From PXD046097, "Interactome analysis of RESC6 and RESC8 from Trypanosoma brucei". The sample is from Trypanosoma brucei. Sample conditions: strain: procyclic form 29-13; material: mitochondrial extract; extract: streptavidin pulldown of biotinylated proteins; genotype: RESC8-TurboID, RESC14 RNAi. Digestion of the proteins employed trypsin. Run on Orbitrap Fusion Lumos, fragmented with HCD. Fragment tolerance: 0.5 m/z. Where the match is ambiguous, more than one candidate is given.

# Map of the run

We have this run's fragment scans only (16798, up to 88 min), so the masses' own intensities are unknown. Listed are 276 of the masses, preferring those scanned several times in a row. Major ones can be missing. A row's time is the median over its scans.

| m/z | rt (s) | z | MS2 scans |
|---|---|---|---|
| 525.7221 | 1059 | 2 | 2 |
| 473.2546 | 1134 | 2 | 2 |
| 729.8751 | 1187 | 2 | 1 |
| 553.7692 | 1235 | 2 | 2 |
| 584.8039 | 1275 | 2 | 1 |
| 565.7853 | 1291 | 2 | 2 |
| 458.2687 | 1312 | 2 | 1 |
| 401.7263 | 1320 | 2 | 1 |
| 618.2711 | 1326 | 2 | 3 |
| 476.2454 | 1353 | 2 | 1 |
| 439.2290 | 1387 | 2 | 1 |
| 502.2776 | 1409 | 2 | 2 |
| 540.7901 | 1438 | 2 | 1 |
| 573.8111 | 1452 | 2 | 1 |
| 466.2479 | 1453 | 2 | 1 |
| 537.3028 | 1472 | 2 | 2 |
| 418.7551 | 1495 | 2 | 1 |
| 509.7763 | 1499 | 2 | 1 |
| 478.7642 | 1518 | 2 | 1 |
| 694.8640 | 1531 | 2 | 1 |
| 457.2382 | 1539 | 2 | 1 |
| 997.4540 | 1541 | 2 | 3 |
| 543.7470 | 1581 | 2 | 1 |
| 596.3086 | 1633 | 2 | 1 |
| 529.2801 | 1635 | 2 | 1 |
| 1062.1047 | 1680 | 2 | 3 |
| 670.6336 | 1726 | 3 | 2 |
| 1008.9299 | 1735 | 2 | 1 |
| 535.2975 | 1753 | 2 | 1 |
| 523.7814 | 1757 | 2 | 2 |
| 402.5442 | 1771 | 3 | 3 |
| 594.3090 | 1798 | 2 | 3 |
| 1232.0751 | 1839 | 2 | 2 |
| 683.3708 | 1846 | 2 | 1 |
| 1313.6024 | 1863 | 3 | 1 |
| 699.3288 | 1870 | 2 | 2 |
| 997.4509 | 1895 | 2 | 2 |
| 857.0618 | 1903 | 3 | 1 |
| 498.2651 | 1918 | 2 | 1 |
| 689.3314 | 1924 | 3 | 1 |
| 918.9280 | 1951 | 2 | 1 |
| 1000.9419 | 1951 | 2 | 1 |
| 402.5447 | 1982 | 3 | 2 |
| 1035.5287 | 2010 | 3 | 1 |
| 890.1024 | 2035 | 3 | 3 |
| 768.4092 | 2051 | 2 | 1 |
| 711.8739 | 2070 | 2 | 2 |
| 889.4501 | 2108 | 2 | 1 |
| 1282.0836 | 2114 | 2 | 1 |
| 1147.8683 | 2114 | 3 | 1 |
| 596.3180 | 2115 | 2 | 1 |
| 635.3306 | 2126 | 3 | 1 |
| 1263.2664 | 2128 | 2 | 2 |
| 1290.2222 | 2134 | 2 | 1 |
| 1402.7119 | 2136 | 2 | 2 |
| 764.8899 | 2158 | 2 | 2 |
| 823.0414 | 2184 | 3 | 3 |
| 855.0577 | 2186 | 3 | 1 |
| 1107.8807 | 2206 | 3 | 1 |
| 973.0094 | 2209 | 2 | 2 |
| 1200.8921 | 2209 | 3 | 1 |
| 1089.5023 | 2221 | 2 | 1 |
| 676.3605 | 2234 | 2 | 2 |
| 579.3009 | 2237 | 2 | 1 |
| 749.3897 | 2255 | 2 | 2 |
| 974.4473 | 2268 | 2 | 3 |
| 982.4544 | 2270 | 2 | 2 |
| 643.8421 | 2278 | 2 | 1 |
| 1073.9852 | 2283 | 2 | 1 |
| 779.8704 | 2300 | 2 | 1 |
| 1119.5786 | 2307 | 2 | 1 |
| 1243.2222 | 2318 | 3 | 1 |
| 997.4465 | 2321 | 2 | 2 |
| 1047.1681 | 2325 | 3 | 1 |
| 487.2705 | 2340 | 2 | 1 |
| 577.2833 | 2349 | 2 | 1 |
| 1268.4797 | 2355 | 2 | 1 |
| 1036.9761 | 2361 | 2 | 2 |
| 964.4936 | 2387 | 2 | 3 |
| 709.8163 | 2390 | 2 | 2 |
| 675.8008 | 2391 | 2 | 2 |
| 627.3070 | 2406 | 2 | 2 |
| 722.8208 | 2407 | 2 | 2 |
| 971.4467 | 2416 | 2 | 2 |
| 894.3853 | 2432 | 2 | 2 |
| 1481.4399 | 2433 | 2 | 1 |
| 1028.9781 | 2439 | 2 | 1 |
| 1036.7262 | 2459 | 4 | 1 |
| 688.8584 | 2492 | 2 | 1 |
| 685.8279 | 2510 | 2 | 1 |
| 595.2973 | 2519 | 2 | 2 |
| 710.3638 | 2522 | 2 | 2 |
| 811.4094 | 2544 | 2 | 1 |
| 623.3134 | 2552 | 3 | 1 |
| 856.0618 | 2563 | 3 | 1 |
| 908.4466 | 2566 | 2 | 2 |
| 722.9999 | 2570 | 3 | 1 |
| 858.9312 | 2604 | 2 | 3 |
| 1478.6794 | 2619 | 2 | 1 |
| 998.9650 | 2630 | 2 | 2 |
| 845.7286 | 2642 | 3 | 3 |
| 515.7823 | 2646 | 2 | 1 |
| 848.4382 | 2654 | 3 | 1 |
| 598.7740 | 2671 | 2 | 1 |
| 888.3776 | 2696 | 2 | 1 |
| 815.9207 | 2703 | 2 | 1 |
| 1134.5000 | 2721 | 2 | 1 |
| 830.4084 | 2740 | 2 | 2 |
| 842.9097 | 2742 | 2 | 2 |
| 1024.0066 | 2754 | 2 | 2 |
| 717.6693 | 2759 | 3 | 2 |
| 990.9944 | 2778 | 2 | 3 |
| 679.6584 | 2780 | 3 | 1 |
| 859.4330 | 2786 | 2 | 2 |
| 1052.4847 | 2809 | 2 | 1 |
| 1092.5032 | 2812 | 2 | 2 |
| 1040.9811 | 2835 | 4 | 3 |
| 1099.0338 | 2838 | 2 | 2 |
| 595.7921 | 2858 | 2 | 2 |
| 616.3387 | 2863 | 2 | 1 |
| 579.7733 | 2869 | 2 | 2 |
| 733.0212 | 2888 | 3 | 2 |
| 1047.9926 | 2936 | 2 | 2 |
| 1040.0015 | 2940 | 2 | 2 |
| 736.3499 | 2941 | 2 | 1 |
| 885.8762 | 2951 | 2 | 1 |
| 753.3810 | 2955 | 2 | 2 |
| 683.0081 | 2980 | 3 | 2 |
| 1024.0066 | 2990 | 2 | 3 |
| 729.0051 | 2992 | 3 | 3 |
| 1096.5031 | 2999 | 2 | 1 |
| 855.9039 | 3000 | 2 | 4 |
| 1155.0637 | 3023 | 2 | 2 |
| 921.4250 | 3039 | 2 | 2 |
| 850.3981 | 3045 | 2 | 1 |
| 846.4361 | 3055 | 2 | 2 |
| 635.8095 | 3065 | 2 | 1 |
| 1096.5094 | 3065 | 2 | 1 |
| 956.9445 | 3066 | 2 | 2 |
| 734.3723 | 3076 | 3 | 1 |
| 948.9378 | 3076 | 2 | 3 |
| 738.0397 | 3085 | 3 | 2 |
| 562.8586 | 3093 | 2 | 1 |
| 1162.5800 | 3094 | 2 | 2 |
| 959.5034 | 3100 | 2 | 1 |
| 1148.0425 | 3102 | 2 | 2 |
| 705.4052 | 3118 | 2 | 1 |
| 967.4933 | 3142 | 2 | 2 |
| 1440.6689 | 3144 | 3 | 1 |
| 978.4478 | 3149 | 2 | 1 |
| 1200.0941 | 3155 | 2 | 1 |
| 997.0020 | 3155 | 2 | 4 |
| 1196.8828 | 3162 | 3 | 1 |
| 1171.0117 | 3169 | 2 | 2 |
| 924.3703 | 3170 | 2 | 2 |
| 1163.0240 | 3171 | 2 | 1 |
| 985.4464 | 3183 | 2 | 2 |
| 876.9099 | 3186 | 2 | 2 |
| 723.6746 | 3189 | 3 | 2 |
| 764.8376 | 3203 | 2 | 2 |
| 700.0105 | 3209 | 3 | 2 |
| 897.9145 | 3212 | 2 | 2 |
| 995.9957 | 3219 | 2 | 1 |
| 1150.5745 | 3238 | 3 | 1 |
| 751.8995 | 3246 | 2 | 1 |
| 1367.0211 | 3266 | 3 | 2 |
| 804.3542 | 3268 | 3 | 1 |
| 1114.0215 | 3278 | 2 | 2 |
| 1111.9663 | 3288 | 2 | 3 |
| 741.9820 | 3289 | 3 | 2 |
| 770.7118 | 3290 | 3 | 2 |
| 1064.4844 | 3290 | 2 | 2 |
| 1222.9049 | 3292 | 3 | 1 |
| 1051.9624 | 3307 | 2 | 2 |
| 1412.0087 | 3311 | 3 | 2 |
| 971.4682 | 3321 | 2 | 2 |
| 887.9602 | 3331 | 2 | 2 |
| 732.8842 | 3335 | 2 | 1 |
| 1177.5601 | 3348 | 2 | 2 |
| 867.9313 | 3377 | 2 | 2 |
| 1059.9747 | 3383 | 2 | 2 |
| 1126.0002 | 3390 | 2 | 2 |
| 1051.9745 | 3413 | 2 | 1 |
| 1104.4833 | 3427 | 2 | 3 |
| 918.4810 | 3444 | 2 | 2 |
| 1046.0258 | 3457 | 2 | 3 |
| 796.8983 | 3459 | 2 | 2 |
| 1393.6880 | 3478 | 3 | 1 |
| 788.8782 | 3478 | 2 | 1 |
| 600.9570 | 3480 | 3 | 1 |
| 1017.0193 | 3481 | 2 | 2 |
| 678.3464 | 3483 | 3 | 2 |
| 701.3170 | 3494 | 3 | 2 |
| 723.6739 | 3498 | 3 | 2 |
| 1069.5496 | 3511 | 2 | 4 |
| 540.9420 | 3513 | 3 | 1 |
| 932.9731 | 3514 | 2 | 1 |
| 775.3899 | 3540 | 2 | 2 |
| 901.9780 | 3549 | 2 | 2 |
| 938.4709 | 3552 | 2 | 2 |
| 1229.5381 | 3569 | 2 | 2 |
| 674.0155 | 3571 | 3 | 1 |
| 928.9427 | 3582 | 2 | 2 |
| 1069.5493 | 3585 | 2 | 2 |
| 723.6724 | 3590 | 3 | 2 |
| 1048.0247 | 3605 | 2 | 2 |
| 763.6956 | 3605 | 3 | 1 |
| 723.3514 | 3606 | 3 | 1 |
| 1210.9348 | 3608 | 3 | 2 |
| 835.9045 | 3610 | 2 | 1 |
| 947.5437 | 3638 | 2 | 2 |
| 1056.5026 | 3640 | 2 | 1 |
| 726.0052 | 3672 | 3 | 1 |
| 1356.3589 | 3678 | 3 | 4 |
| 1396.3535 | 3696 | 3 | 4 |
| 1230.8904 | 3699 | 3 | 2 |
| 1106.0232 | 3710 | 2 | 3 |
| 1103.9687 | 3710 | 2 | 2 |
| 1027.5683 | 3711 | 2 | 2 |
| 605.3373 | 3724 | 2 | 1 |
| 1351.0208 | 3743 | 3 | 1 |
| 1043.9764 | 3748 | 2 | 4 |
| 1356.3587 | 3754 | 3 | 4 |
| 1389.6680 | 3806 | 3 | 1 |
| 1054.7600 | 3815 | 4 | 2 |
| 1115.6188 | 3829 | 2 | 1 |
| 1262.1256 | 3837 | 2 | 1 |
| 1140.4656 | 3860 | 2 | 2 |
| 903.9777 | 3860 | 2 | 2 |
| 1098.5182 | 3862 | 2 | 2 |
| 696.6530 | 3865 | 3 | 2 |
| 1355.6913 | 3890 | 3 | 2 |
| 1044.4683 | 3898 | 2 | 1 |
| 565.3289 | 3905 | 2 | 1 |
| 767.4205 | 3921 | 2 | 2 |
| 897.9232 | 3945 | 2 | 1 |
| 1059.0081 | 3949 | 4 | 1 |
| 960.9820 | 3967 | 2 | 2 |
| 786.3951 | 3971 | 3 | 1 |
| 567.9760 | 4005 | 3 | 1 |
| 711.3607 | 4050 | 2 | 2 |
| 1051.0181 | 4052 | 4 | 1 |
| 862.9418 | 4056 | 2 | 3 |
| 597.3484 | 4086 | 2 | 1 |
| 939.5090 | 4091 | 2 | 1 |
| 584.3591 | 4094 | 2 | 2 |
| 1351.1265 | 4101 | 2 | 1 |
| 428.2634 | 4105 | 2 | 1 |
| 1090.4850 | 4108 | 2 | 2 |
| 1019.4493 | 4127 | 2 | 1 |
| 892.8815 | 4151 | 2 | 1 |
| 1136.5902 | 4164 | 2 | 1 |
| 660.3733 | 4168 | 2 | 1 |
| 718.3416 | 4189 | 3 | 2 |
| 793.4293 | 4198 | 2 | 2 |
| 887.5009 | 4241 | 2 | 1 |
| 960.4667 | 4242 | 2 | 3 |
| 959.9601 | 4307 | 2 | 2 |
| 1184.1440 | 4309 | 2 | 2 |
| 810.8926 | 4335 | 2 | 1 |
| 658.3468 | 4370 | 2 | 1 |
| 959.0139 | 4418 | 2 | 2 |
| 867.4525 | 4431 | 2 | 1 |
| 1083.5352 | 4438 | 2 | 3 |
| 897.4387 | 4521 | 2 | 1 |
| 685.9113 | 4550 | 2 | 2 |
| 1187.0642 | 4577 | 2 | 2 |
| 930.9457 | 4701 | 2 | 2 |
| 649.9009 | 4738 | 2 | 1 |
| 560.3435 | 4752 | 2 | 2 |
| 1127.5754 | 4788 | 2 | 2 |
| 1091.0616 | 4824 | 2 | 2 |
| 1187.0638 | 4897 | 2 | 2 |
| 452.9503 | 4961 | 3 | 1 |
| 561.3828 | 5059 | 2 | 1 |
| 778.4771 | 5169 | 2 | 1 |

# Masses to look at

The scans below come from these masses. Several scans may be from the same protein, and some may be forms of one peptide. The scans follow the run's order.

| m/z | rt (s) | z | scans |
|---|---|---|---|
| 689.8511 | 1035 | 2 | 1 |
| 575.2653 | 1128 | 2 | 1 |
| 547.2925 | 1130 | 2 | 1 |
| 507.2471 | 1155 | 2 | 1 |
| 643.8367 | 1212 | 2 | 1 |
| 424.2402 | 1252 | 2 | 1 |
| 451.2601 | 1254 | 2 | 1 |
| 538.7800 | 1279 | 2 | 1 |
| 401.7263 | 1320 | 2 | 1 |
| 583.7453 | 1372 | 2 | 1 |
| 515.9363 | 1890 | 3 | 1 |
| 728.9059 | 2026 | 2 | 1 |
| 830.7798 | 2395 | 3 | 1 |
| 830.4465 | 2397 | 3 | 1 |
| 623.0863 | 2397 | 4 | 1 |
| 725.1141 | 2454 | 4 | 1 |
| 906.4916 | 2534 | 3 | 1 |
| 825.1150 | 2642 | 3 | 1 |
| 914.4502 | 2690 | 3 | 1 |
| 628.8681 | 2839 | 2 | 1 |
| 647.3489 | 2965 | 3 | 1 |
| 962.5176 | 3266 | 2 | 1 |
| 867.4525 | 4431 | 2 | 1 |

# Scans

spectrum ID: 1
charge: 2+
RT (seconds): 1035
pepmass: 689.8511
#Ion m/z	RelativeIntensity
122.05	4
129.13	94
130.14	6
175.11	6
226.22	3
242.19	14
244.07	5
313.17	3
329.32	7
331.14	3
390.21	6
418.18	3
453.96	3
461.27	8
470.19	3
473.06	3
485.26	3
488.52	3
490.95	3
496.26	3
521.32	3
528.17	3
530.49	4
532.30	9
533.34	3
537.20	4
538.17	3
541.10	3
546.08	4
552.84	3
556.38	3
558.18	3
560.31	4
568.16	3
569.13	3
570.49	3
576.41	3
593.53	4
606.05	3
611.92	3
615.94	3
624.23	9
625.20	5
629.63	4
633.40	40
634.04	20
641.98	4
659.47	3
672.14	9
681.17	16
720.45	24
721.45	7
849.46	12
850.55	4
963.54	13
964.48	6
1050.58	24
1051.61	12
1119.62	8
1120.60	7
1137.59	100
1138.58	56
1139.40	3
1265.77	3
Peak annotations:
1137.59 → y12
1138.58 → y12 13C
633.40 → y7
720.45 → y8
1050.58 → y11
681.17 → precursor-H2O++
242.19 → b2
963.54 → y10
1051.61 → y11 13C
849.46 → y9
532.30 → y6
461.27 → y5
1119.62 → y12-H2O
721.45 → y8 13C
329.32 → b3
175.11 → y1
964.48 → y10 13C
390.21 → y4
850.55 → y9 13C
530.49 → b5
659.47 → b6
533.34 → y6 13C
1265.77 → y13
Best hit: IKSSNESTAAGSAR [0.99]

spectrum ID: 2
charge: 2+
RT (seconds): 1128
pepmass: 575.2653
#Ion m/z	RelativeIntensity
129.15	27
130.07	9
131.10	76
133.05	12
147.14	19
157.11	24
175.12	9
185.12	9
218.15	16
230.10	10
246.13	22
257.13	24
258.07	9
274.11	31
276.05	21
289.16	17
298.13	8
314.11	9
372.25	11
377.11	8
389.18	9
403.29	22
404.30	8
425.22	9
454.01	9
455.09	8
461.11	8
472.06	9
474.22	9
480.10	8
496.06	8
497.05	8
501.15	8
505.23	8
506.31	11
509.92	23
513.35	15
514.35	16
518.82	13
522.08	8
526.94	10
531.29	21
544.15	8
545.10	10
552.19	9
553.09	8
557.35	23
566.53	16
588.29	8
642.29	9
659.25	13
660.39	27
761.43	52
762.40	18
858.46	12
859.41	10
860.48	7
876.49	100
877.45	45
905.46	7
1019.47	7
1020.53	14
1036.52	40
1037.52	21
Peak annotations:
876.49 → y8
761.43 → y7
877.45 → y8 13C
1036.52 → y9
274.11 → b2
129.15 → y1-H2O
660.39 → y6
403.29 → y4
246.13 → a2
531.29 → y5
1037.52 → y9 13C
147.14 → y1
762.40 → y7 13C
289.16 → y3
566.53 → precursor-H2O++
218.15 → y2
518.82 → y9++
858.46 → y8-H2O
389.18 → b3
404.30 → y4 13C
1019.47 → y9-NH3
Best hit: LC[Carbamidomethyl]DTEQNAAK [0.99]

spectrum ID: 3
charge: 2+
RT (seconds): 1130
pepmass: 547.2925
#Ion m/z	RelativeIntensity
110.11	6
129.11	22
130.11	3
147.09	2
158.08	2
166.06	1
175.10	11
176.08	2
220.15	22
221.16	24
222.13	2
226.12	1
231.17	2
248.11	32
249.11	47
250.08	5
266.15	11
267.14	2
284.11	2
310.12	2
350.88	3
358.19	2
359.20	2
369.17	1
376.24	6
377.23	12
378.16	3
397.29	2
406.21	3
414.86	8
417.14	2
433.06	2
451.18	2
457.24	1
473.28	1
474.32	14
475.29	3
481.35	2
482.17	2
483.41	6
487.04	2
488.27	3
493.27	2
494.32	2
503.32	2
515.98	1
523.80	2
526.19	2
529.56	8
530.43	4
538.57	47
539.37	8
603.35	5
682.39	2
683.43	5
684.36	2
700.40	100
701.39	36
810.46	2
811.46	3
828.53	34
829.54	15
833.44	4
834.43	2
Peak annotations:
700.40 → y6
249.11 → b2-NH3
538.57 → precursor-H2O++
701.39 → y6 13C
828.53 → y7
248.11 → b2-H2O
829.54 → y7 13C
474.32 → y4
377.23 → b3-NH3
266.15 → b2
175.10 → y1
414.86 → y7++
110.11 → H immonium
376.24 → b3-H2O
483.41 → y8++
683.43 → y6-NH3
811.46 → y7-NH3
350.88 → y6++
475.29 → y4 13C
378.16 → b3-NH3 13C
682.39 → y6-H2O
810.46 → y7-H2O
684.36 → y6-NH3 13C
Best hit: QHKPEGLER [0.99]

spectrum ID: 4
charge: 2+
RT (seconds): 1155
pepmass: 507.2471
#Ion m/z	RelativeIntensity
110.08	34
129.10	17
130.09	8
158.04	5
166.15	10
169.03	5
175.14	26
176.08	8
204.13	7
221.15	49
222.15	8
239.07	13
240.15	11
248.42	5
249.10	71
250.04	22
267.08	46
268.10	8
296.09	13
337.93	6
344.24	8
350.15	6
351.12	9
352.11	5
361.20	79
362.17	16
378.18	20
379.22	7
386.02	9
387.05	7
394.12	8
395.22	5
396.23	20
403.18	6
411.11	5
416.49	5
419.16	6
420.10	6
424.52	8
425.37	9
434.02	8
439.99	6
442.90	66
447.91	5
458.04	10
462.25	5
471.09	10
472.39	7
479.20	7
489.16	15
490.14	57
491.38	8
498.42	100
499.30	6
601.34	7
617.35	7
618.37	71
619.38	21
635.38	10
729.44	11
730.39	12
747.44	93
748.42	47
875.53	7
Peak annotations:
498.42 → precursor-H2O++
747.44 → y5
361.20 → y2
249.10 → b2-H2O
618.37 → y4
442.90 → y6++
490.14 → y3
748.42 → y5 13C
267.08 → b2
110.08 → H immonium
175.14 → y1
619.38 → y4 13C
378.18 → b3-H2O
396.23 → b3
362.17 → y2 13C
239.07 → a2
730.39 → y5-NH3
729.44 → y5-H2O
635.38 → b5-H2O
344.24 → y2-NH3
379.22 → b3-H2O 13C
601.34 → y4-NH3
158.04 → y1-NH3
Best hit: EHEKEWR [0.99]

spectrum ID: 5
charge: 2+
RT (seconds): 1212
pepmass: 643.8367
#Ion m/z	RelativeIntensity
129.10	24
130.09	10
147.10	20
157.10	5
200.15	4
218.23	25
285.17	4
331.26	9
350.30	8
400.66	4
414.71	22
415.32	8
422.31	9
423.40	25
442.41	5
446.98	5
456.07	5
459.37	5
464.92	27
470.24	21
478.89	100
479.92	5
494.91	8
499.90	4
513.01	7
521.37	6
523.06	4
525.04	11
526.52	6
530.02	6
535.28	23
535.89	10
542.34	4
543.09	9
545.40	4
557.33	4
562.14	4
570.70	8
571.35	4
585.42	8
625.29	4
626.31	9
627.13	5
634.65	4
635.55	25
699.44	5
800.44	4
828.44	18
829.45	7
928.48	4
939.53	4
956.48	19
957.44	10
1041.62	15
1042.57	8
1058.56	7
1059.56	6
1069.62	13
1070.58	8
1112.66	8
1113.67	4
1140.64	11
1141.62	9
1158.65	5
Peak annotations:
478.89 → b7++
218.23 → y2
129.10 → a1 or y1-H2O
535.28 → b8++
414.71 → b6++
147.10 → y1
956.48 → b7
828.44 → b6
1041.62 → a8
1069.62 → b8
1140.64 → b9
957.44 → b7 13C
422.31 → b3
331.26 → y3
1141.62 → b9 13C
1112.66 → y9-H2O or a9
585.42 → b4
1070.58 → b8 13C
829.45 → b6 13C
699.44 → b5
459.37 → y4
442.41 → y4-NH3
928.48 → a7
800.44 → a6
557.33 → a4
571.35 → y5-NH3
285.17 → b2
200.15 → y2-H2O
939.53 → b7-NH3
Best hit: RQHYNEQLAK [0.99]

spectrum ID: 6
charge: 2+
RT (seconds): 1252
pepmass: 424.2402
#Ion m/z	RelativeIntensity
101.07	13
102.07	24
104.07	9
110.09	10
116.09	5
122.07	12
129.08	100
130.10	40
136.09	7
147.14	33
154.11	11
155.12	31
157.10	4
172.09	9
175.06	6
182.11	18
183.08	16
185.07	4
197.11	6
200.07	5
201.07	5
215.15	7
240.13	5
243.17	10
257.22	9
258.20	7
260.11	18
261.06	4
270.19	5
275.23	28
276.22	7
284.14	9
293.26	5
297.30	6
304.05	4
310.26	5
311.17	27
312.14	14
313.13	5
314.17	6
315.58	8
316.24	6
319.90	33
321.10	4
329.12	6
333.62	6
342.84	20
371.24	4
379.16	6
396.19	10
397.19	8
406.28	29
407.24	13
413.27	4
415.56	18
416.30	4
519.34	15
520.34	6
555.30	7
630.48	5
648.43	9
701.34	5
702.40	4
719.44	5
Peak annotations:
129.08 → y1-H2O
147.14 → y1
406.28 → y3
275.23 → y2
311.17 → b3-H2O
260.11 → y4++
182.11 → b2-H2O
415.56 → precursor-H2O++
519.34 → y4
101.07 → a1
257.22 → y2-H2O
104.07 → M immonium
172.09 → a2
648.43 → y5
555.30 → b5-H2O
520.34 → y4 13C
329.12 → b3
200.07 → b2
630.48 → y5-H2O
719.44 → y6
Best hit: QAELMKK [0.99]

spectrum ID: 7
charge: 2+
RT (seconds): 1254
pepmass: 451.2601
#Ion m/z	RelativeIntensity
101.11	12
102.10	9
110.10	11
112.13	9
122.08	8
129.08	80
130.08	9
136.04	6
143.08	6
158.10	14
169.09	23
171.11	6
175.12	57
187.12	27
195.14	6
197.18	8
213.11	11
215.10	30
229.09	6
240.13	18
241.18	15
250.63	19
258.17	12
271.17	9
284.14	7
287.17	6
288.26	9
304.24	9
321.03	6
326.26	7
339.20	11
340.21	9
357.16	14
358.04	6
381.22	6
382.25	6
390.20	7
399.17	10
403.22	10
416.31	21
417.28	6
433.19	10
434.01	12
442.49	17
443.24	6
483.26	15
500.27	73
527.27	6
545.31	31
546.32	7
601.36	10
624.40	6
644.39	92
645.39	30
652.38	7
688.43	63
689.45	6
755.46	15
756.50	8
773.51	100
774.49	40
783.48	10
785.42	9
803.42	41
Peak annotations:
773.51 → y6
644.39 → y5
175.12 → y1
774.49 → y6 13C
545.31 → y4
645.39 → y5 13C
416.31 → y3
240.13 → b2-H2O
442.49 → precursor-H2O++
755.46 → y6-H2O
158.10 → y1-NH3
357.16 → b3
101.11 → a1
258.17 → b2
339.20 → b3-H2O
271.17 → y2-NH3
288.26 → y2
756.50 → y6-H2O 13C
546.32 → y4 13C
417.28 → y3 13C
527.27 → y4-H2O
Best hit: KEVEQLR [0.99]

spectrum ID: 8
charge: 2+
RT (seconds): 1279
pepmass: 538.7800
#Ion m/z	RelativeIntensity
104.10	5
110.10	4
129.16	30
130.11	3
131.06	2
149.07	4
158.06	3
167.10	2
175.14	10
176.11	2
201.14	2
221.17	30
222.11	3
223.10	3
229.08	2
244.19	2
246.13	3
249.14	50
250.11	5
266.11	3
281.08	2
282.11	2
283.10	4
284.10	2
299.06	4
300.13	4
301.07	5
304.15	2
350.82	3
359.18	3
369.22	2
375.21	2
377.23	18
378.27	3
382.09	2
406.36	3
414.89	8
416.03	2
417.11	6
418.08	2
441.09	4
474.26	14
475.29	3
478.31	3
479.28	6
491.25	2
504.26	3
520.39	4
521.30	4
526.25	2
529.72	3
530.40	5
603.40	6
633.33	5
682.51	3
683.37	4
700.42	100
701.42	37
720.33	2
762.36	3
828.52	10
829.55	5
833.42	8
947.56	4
Compared with scan 3, the neutral mass is about 17.03 Da lighter. Shared peaks include scan 3's y1, y6 and y7. Moved by the same mass: scan 3's b2 to 249.14.
Peak annotations:
700.42 → y6
249.14 → b2
701.42 → y6 13C
221.17 → a2
377.23 → b3
474.26 → y4 or b4
175.14 → y1
828.52 → y7
829.55 → y7 13C
110.10 → H immonium
947.56 → y8-H2O
683.37 → y6-NH3
378.27 → b3 13C
359.18 → b3-H2O
304.15 → y2
Best hit: [Gln->pyro-Glu]-QHKPEGLER [0.99]

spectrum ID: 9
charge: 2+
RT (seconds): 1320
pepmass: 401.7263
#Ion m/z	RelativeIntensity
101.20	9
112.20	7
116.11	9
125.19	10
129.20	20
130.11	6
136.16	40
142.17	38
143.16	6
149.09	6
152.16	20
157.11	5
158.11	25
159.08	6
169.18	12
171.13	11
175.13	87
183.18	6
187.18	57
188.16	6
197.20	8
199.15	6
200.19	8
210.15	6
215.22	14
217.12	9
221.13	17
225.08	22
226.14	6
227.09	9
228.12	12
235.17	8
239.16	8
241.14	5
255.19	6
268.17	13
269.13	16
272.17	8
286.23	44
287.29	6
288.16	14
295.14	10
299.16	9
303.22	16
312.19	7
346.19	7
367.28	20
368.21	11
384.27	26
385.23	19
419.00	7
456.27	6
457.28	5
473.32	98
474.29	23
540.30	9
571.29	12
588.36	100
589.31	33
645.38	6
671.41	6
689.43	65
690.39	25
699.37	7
Peak annotations:
588.36 → y5
473.32 → y4
175.13 → y1
689.43 → y6
187.18 → a2
589.31 → y5 13C
384.27 → y3-H2O
158.11 → y1-NH3
690.39 → y6 13C
474.29 → y4 13C
303.22 → y2
215.22 → b2
571.29 → y5-NH3
197.20 → b2-H2O
312.19 → b3-H2O
456.27 → y4-NH3
671.41 → y6-H2O
157.11 → y1-H2O
Best hit: LTDAVQR [0.99]

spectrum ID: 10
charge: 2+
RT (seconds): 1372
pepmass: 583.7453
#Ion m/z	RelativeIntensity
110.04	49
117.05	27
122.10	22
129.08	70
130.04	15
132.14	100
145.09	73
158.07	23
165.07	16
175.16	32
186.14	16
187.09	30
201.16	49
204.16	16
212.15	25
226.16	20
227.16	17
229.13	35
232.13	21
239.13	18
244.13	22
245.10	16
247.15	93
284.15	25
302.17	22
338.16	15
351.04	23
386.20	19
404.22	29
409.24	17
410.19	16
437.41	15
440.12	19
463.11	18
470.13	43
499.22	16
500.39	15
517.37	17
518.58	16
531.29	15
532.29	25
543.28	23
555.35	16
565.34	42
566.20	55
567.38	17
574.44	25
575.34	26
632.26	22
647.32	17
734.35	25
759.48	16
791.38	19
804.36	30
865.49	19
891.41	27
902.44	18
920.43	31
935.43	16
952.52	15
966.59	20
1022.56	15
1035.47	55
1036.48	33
Peak annotations:
132.14 → y1
247.15 → y2
145.09 → b2
1035.47 → b11
229.13 → y2-H2O
1036.48 → b11 13C
920.43 → b10
404.22 → b5
117.05 → a2
734.35 → b8
532.29 → b6
232.13 → b3
791.38 → b9
386.20 → b5-H2O
902.44 → b10-H2O
204.16 → a3
935.43 → y9
1022.56 → y10
Best hit: SGSGDKSDGEDL [0.99]

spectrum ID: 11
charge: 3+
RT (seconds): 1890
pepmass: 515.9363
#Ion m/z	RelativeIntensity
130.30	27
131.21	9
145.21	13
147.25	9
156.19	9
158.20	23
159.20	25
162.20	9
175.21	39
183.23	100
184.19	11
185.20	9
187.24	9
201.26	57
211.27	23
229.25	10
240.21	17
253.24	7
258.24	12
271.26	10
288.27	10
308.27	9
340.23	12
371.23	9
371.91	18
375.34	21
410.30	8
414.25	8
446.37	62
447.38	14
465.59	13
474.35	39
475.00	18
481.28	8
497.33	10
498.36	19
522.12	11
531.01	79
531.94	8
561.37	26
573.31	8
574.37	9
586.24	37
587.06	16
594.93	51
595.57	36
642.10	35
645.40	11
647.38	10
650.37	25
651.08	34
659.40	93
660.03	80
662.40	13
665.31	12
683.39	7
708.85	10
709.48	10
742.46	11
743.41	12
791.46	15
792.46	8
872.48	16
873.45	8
Peak annotations:
659.40 → y11++
531.01 → y9++
446.37 → y4
201.26 → a2
594.93 → y10++
474.35 → y8++
175.21 → y1
586.24 → b10++
561.37 → y5
211.27 → b2-H2O
158.20 → y1-NH3
375.34 → y3
791.46 → y7
447.38 → y4 13C
662.40 → y6
340.23 → b3-H2O
288.27 → y2
229.25 → b2
708.85 → y12++
271.26 → y2-NH3
792.46 → y7 13C
Best hit: EVEQLRETDASLR [0.99]

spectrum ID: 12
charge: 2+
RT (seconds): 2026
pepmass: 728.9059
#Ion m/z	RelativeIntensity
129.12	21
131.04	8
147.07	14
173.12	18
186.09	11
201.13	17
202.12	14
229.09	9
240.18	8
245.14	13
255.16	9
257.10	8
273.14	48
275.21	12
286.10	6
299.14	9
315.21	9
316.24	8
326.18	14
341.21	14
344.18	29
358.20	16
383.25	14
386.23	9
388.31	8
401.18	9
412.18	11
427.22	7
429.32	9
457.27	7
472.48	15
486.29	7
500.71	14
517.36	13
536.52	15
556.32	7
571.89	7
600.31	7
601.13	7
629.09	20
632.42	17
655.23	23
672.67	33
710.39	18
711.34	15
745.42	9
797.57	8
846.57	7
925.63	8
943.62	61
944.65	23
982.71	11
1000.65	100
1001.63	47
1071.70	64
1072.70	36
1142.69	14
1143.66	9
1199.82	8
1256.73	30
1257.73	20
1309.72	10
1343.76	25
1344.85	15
Peak annotations:
1000.65 → y9
1071.70 → y10
943.62 → y8
1001.63 → y9 13C
1072.70 → y10 13C
672.67 → y14++
1256.73 → y13
1343.76 → y14
944.65 → y8 13C
129.12 → y1-H2O
1257.73 → y13 13C
629.09 → y13++
173.12 → a2
201.13 → b2
632.42 → y5
358.20 → a5
1344.85 → y14 13C
472.48 → y8++
536.52 → y10++
147.07 → y1
1142.69 → y11
517.36 → y4
275.21 → y2
429.32 → a6
1143.66 → y11 13C
745.42 → y6
315.21 → b4
386.23 → b5
388.31 → y3
1199.82 → y12
925.63 → y8-H2O
797.57 → a10
240.18 → b3-H2O
457.27 → b6
571.89 → y11++
600.31 → y12++
846.57 → y7
486.29 → a7
Best hit: ISGGAAGPTIDELKK [0.99]

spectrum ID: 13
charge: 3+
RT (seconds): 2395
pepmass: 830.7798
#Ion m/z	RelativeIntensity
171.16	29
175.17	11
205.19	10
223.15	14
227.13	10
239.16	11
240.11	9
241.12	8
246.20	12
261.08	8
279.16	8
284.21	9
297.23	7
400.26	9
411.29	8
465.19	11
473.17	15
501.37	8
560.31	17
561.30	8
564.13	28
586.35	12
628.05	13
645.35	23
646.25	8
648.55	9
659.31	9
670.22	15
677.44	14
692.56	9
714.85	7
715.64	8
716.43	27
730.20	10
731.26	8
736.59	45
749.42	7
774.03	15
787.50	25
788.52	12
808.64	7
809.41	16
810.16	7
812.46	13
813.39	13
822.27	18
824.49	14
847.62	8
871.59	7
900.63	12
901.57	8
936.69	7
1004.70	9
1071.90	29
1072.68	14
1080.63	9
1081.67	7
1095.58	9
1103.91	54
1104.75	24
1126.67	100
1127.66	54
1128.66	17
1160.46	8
Peak annotations:
1126.67 → y12
1127.66 → y12 13C
1103.91 → y21++
171.16 → b2
564.13 → y12++
716.43 → y8
787.50 → y9
645.35 → y7
822.27 → y16++
774.03 → y22+++
670.22 → y19+++
824.49 → precursor-H2O+++
628.05 → y13++
900.63 → y10
788.52 → y9 13C
246.20 → y2
175.17 → y1
284.21 → b3
400.26 → y4
1004.70 → y19++
901.57 → y10 13C
1160.46 → y22++
646.25 → y7 13C
847.62 → b8
501.37 → y5
871.59 → y17++
Best hit: AVIPTHEVLM[Oxidation]QKPELAAGSTPGAR with an M+1 precursor [0.80] / AVIPTHEVLM[Oxidation]Q[Deamidated]KPELAAGSTPGAR [0.05]
A deamidated peptide is hard to tell from a heavier isotope of the unmodified one.

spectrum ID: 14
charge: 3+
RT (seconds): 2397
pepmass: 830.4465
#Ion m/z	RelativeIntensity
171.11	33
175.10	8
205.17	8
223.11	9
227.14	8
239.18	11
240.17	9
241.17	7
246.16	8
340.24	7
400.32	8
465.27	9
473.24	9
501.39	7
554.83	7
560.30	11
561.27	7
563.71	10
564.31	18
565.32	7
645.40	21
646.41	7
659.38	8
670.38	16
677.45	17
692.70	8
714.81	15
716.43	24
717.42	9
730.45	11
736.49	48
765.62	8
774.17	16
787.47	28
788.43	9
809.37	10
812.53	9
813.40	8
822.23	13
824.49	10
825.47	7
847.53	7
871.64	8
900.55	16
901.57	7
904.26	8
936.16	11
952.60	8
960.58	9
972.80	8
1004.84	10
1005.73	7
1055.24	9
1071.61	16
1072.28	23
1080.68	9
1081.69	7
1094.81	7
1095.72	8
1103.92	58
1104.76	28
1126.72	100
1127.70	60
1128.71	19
Peak annotations:
1126.72 → y12
1127.70 → y12 13C
1103.92 → y21++
736.49 → y21+++
171.11 → b2
787.47 → y9
716.43 → y8
645.40 → y7
670.38 → y19+++
900.55 → y10
822.23 → y16++
936.16 → y18++
1004.84 → y19++
563.71 → y12++
824.49 → precursor-H2O+++
1055.24 → y20++
717.42 → y8 13C
788.43 → y9 13C
960.58 → b9
246.16 → y2
871.64 → y17++
400.32 → y4
765.62 → y15++
175.10 → y1
901.57 → y10 13C
646.41 → y7 13C
501.39 → y5
847.53 → b8
Best hit: AVIPTHEVLM[Oxidation]QKPELAAGSTPGAR [0.99]

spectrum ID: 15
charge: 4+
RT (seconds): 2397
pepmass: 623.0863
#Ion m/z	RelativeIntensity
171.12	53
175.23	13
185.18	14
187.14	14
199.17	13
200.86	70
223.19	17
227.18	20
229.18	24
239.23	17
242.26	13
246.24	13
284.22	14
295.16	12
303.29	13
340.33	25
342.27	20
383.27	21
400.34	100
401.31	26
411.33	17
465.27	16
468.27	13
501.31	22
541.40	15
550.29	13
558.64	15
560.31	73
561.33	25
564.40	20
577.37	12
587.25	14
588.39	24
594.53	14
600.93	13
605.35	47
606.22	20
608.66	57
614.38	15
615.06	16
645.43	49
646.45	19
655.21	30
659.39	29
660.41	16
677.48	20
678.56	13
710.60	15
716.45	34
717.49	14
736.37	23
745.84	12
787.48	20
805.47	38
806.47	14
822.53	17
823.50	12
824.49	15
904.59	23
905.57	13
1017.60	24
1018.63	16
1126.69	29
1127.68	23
The same neutral mass as scan 14, in a different charge state and at about the same time. The peaks in common include scan 14's y1, y2, y4, y5, y7, y8, y9 and y12.
Peak annotations:
400.34 → y4
200.86 → y4++
171.12 → b2
645.43 → y7
716.45 → y8
1126.69 → y12
401.31 → y4 13C
588.39 → y6
229.18 → y2-NH3
1127.68 → y12 13C
501.31 → y5
383.27 → y4-NH3
787.48 → y9
646.45 → y7 13C
284.22 → b3
717.49 → y8 13C
246.24 → y2
303.29 → y3
175.23 → y1
Best hit: AVIPTHEVLM[Oxidation]QKPELAAGSTPGAR [0.99]

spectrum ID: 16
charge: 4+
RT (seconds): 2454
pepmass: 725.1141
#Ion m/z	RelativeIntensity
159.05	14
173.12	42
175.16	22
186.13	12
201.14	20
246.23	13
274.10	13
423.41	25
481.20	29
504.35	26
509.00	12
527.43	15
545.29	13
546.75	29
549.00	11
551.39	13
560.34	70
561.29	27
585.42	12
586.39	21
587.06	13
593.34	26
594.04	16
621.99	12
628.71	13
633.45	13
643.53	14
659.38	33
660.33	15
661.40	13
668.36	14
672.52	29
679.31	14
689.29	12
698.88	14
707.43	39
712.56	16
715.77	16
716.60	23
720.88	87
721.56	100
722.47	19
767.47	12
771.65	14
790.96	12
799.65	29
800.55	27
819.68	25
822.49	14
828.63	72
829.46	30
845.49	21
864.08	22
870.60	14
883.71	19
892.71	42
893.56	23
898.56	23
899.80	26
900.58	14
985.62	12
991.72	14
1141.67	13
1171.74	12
Peak annotations:
828.63 → y17++
892.71 → y19++
173.12 → a2
672.52 → y13++
799.65 → b7 or y16++
481.20 → y14+++ or y8++
593.34 → y11++
504.35 → b4
423.41 → y7++
898.56 → b8
175.16 → y1
864.08 → y18++
586.39 → b11++
845.49 → y7
201.14 → b2
771.65 → y15++
870.60 → a8
985.62 → b9
1171.74 → b11
621.99 → b12++
Best hit: SIFRPPTVSEGAGGTPSAPAGDANTPMRR [0.99]

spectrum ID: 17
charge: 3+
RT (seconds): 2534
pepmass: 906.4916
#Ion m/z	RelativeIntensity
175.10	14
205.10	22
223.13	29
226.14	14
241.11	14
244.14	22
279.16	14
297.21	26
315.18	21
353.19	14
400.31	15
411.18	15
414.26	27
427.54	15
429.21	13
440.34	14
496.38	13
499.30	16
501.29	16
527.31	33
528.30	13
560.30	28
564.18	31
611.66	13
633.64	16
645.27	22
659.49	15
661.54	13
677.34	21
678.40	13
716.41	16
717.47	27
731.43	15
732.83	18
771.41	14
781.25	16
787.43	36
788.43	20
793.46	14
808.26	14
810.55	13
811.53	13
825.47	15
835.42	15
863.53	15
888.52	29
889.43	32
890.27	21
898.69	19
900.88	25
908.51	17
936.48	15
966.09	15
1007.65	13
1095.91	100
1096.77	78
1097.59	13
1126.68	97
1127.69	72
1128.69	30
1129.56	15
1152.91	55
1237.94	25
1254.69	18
Peak annotations:
1095.91 → y21++
1126.68 → y12
1127.69 → y12 13C
787.43 → y9
527.31 → b5
564.18 → y12++
414.26 → b4
297.21 → b3-H2O
244.14 → b2
645.27 → y7
315.18 → b3
788.43 → y9 13C
1254.69 → y13
499.30 → a5 or y15-H2O+++
716.41 → y8
501.29 → y5
825.47 → y24+++
400.31 → y4
863.53 → y17++
226.14 → b2-H2O
175.10 → y1
528.30 → b5 13C
496.38 → b9++
Best hit: DKAVIPTHEVLMQKPELAAGSTPGAR with an M+1 precursor [0.85]

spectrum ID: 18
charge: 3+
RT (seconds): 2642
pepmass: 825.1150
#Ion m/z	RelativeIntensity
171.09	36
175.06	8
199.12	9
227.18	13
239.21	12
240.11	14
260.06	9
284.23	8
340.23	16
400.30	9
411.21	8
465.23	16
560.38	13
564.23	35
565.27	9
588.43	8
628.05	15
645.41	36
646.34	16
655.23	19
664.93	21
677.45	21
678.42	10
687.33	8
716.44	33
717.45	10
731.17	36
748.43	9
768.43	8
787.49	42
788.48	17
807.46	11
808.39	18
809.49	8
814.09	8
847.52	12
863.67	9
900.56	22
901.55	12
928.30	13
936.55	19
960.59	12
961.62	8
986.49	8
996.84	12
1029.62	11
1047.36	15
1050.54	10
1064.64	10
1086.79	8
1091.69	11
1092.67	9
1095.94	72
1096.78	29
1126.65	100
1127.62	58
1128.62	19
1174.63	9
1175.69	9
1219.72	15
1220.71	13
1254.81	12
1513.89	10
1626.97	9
Relative to scan 15, the neutral mass is about 15.99 Da lighter. The peaks in common include that scan's b3, y1, y4, y6, y7, y8, y9 and y12.
Peak annotations:
1126.65 → y12
1095.94 → y21++
1127.62 → y12 13C
787.49 → y9
171.09 → b2
731.17 → y21+++
645.41 → y7
564.23 → y12++
716.44 → y8
900.56 → y10
664.93 → y19+++
788.48 → y9 13C
646.34 → y7 13C
1219.72 → b11
628.05 → y13++
1047.36 → y20++
928.30 → y18++
1220.71 → b11 13C
996.84 → y19++
1254.81 → y13
960.59 → b9
847.52 → b8
901.55 → y10 13C
1029.62 → y11
1091.69 → b10
717.45 → y8 13C
1513.89 → y15
748.43 → b7
1092.67 → b10 13C
863.67 → y17++
1626.97 → y16
400.30 → y4
961.62 → b9 13C
284.23 → b3
814.09 → y16++
588.43 → y6
175.06 → y1
Best hit: AVIPTHEVLMQKPELAAGSTPGAR [0.99]

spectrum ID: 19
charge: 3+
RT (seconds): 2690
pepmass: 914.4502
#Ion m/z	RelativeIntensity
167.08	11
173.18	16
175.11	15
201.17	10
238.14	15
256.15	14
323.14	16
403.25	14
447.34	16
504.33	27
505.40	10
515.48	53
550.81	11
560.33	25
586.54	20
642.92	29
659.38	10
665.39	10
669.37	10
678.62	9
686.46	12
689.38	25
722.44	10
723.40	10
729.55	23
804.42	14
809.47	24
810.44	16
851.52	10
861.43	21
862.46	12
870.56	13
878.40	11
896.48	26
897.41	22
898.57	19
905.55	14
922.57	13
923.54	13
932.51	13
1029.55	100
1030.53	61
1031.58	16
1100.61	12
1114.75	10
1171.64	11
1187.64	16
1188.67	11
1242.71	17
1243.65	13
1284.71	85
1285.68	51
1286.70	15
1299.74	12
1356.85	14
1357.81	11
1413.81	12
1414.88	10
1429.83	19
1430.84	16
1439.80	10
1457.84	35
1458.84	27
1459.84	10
Compared with scan 16, the neutral mass is about 156.10 Da lighter. Shared peaks include that scan's b2, b11, b11++ and y1. Moved by the same mass, divided by the ion's charge: that scan's y7 to 689.38 (y6 here), y11++ to 515.48 (y10++ here).
Peak annotations:
1029.55 → y10
1284.71 → y13
1030.53 → y10 13C
515.48 → y10++
1285.68 → y13 13C
1457.84 → b15
642.92 → y13++
504.33 → y4 or b4
1458.84 → b15 13C
896.48 → b19-H2O++
689.38 → y6
729.55 → b15++
861.43 → y8
586.54 → b11++
1242.71 → b12
173.18 → a2
1187.64 → y12
175.11 → y1
905.55 → b19++
403.25 → y3
804.42 → y7
1356.85 → b14
932.51 → y9
922.57 → y20++
1243.65 → b12 13C
1100.61 → y11
1299.74 → b13
862.46 → y8 13C
550.81 → y11++
1188.67 → y12 13C
1171.64 → b11
1357.81 → b14 13C
1114.75 → b10
1439.80 → b15-H2O
201.17 → b2
Best hit: SIFRPPTVSEGAGGTPSAPAGDANTPMR [0.99]

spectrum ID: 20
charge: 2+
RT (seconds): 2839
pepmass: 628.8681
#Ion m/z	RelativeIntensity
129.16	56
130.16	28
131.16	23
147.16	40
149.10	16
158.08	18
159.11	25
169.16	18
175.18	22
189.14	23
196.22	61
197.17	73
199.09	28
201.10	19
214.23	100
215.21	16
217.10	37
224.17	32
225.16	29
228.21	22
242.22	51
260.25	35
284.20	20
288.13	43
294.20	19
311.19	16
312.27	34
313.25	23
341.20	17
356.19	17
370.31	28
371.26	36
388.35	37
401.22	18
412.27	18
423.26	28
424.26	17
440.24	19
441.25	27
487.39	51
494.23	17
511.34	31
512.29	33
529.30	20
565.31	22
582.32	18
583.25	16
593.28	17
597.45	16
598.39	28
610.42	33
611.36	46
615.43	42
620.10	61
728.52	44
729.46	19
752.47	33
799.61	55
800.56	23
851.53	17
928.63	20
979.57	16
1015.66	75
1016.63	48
Peak annotations:
214.23 → a2
1015.66 → y9
620.10 → precursor-H2O++
129.16 → y1-H2O
799.61 → y7
487.39 → y4
242.22 → b2
1016.63 → y9 13C
728.52 → y6
615.43 → y5
147.16 → y1
388.35 → y3
260.25 → y2
312.27 → b3-NH3
752.47 → b7-H2O
224.17 → b2-H2O
511.34 → b5-H2O
370.31 → y3-H2O
598.39 → y5-NH3
441.25 → b4-NH3
800.56 → y7 13C
928.63 → y8
529.30 → b5
729.46 → y6 13C
440.24 → b4-H2O
851.53 → b8-H2O
597.45 → y5-H2O
311.19 → b3-H2O
979.57 → b9-H2O
Best hit: QLSEALQVQLK [0.99]

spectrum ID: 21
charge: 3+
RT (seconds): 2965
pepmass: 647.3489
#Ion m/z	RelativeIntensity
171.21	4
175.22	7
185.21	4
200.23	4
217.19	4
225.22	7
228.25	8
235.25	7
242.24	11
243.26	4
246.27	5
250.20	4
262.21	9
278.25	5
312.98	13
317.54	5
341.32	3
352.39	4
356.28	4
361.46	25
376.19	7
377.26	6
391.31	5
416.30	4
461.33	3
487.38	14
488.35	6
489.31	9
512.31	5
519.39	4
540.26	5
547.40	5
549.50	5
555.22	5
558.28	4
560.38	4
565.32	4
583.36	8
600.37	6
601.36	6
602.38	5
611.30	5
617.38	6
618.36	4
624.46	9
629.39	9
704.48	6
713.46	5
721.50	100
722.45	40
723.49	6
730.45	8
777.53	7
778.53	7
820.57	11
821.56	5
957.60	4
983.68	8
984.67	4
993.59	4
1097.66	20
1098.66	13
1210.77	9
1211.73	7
Peak annotations:
721.50 → y6
722.45 → y6 13C
361.46 → y6++
1097.66 → y9
487.38 → y4
312.98 → y5++
1098.66 → y9 13C
242.24 → b2
820.57 → y7
1210.77 → y10
624.46 → y5
983.68 → y8
730.45 → b6
225.22 → b2-NH3
1211.73 → y10 13C
175.22 → y1
617.38 → b5
704.48 → y6-NH3
601.36 → b10-H2O++
600.37 → b5-NH3
488.35 → y4 13C
821.56 → y7 13C
549.50 → y9++
713.46 → b6-NH3
984.67 → y8 13C
356.28 → b3
957.60 → b8
416.30 → y3
Best hit: LQNM[Oxidation]NLINYVPHAQLR [0.99]

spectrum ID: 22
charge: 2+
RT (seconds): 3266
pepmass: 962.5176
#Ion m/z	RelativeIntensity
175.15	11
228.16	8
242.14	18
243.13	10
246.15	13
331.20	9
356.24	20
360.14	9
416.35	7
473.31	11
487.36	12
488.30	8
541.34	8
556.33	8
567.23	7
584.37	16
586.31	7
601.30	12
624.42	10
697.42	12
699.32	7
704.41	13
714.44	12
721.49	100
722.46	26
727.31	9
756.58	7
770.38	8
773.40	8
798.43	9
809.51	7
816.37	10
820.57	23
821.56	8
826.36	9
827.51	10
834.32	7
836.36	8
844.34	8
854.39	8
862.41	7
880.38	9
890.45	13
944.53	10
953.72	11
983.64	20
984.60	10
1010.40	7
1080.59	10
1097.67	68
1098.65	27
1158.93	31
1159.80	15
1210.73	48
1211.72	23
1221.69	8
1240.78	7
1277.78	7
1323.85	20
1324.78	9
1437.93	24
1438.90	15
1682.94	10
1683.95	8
Relative to scan 21, the neutral mass is about 16.00 Da lighter. The peaks in common include scan 21's y1, y3, y5, y6, y7, y8, y9 and y10. Shifted by that mass: that scan's b5 to 601.30, b6 to 714.44.
Peak annotations:
721.49 → y6
1097.67 → y9
1210.73 → y10
1098.65 → y9 13C
722.46 → y6 13C
1437.93 → y12
820.57 → y7
1211.72 → y10 13C
1323.85 → y11
356.24 → b3
983.64 → y8
242.14 → b2
584.37 → b5-NH3
1438.90 → y12 13C
704.41 → y6-NH3
697.42 → b6-NH3
487.36 → b4 or y4
714.44 → b6
601.30 → b5
953.72 → precursor-H2O++
175.15 → y1
984.60 → y8 13C
1080.59 → y9-NH3
1682.94 → y14
827.51 → b7
624.42 → y5
1324.78 → y11 13C
821.56 → y7 13C
1683.95 → y14 13C
416.35 → y3
809.51 → b7-H2O
Best hit: LQNMNLINYVPHAQLR [0.99]

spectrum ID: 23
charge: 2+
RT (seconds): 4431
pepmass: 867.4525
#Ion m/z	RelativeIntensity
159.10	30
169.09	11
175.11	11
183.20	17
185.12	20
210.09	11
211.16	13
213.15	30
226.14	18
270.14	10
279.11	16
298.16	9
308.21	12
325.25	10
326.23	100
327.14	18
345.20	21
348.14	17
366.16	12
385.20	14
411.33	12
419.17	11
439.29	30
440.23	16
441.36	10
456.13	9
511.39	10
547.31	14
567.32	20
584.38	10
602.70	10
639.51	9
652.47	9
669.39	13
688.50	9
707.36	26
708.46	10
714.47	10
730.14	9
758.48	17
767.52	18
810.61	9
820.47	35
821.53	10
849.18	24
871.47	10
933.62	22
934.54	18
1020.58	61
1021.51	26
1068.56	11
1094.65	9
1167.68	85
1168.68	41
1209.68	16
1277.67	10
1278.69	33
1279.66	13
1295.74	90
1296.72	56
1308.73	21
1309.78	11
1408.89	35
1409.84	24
Peak annotations:
326.23 → b3
1295.74 → y11
1167.68 → y10
1020.58 → y9
1296.72 → y11 13C
1168.68 → y10 13C
820.47 → y7
1408.89 → y12
1278.69 → y11-NH3
213.15 → b2
439.29 → b4
1021.51 → y9 13C
707.36 → y6
1409.84 → y12 13C
933.62 → y8
345.20 → y3
567.32 → b5
185.12 → a2
547.31 → y5
1279.66 → y11-NH3 13C
308.21 → b3-H2O
411.33 → a4
175.11 → y1
714.47 → b6
584.38 → y10++
821.53 → y7 13C
1277.67 → y11-H2O
708.46 → y6 13C
298.16 → a3
Best hit: DPLLQFSLLC[Carbamidomethyl]SDVAR [0.99]

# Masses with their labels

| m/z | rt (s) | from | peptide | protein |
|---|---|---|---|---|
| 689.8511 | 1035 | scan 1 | IKSSNESTAAGSAR | Prokaryotic-type class I peptide chain release factors domain-containing protein (Q38CG3) |
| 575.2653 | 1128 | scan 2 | LC[Carbamidomethyl]DTEQNAAK | Prokaryotic-type class I peptide chain release factors domain-containing protein (Q38CG3) |
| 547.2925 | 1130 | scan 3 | QHKPEGLER | Prokaryotic-type class I peptide chain release factors domain-containing protein (Q38CG3) |
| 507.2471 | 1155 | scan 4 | EHEKEWR | Prokaryotic-type class I peptide chain release factors domain-containing protein (Q38CG3) |
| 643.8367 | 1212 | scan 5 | RQHYNEQLAK | Prokaryotic-type class I peptide chain release factors domain-containing protein (Q38CG3) |
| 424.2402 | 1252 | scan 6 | QAELMKK | Prokaryotic-type class I peptide chain release factors domain-containing protein (Q38CG3) |
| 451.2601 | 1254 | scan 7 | KEVEQLR | Prokaryotic-type class I peptide chain release factors domain-containing protein (Q38CG3) |
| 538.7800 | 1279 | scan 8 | [Gln->pyro-Glu]-QHKPEGLER | Prokaryotic-type class I peptide chain release factors domain-containing protein (Q38CG3) |
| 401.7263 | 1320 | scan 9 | LTDAVQR | Prokaryotic-type class I peptide chain release factors domain-containing protein (Q38CG3) |
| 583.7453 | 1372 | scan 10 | SGSGDKSDGEDL | Uncharacterized protein (Q38DK6) |
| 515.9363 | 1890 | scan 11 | EVEQLRETDASLR | Prokaryotic-type class I peptide chain release factors domain-containing protein (Q38CG3) |
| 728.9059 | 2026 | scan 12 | ISGGAAGPTIDELKK | Prokaryotic-type class I peptide chain release factors domain-containing protein (Q38CG3) |
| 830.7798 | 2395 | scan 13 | AVIPTHEVLM[Oxidation]QKPELAAGSTPGAR with an M+1 precursor (uncertain) | Uncharacterized protein (Q38DK6) |
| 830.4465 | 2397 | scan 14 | AVIPTHEVLM[Oxidation]QKPELAAGSTPGAR | Uncharacterized protein (Q38DK6) |
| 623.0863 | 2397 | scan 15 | AVIPTHEVLM[Oxidation]QKPELAAGSTPGAR | Uncharacterized protein (Q38DK6) |
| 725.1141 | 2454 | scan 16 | SIFRPPTVSEGAGGTPSAPAGDANTPMRR | Uncharacterized protein (Q38DK6) |
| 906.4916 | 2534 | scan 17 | DKAVIPTHEVLMQKPELAAGSTPGAR with an M+1 precursor | Uncharacterized protein (Q38DK6) |
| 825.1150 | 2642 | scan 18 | AVIPTHEVLMQKPELAAGSTPGAR | Uncharacterized protein (Q38DK6) |
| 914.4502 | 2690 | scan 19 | SIFRPPTVSEGAGGTPSAPAGDANTPMR | Uncharacterized protein (Q38DK6) |
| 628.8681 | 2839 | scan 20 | QLSEALQVQLK | Prokaryotic-type class I peptide chain release factors domain-containing protein (Q38CG3) |
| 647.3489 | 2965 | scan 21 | LQNM[Oxidation]NLINYVPHAQLR | Uncharacterized protein (Q38DK6) |
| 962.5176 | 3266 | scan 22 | LQNMNLINYVPHAQLR | Uncharacterized protein (Q38DK6) |
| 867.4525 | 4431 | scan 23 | DPLLQFSLLC[Carbamidomethyl]SDVAR | Prokaryotic-type class I peptide chain release factors domain-containing protein (Q38CG3) |

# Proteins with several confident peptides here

- Scans 1, 2, 3, 4, 5, 6, 7, 8, 9, 11, 12, 20 and 23: 12 peptides of Prokaryotic-type class I peptide chain release factors domain-containing protein (Tb10.70.7440, Q38CG3). These scans cover residues 87-93, 155-183, 223-236, 258-264, 273-279, 290-300, 320-344 and 548-566 of its 632 residues.
- Scans 10, 13, 14, 15, 16, 17, 18, 19, 21 and 22: 6 peptides of Uncharacterized protein (Tb09.211.3000, Q38DK6). These scans cover residues 142-157, 305-333, 385-410 and 429-440 of its 440 residues.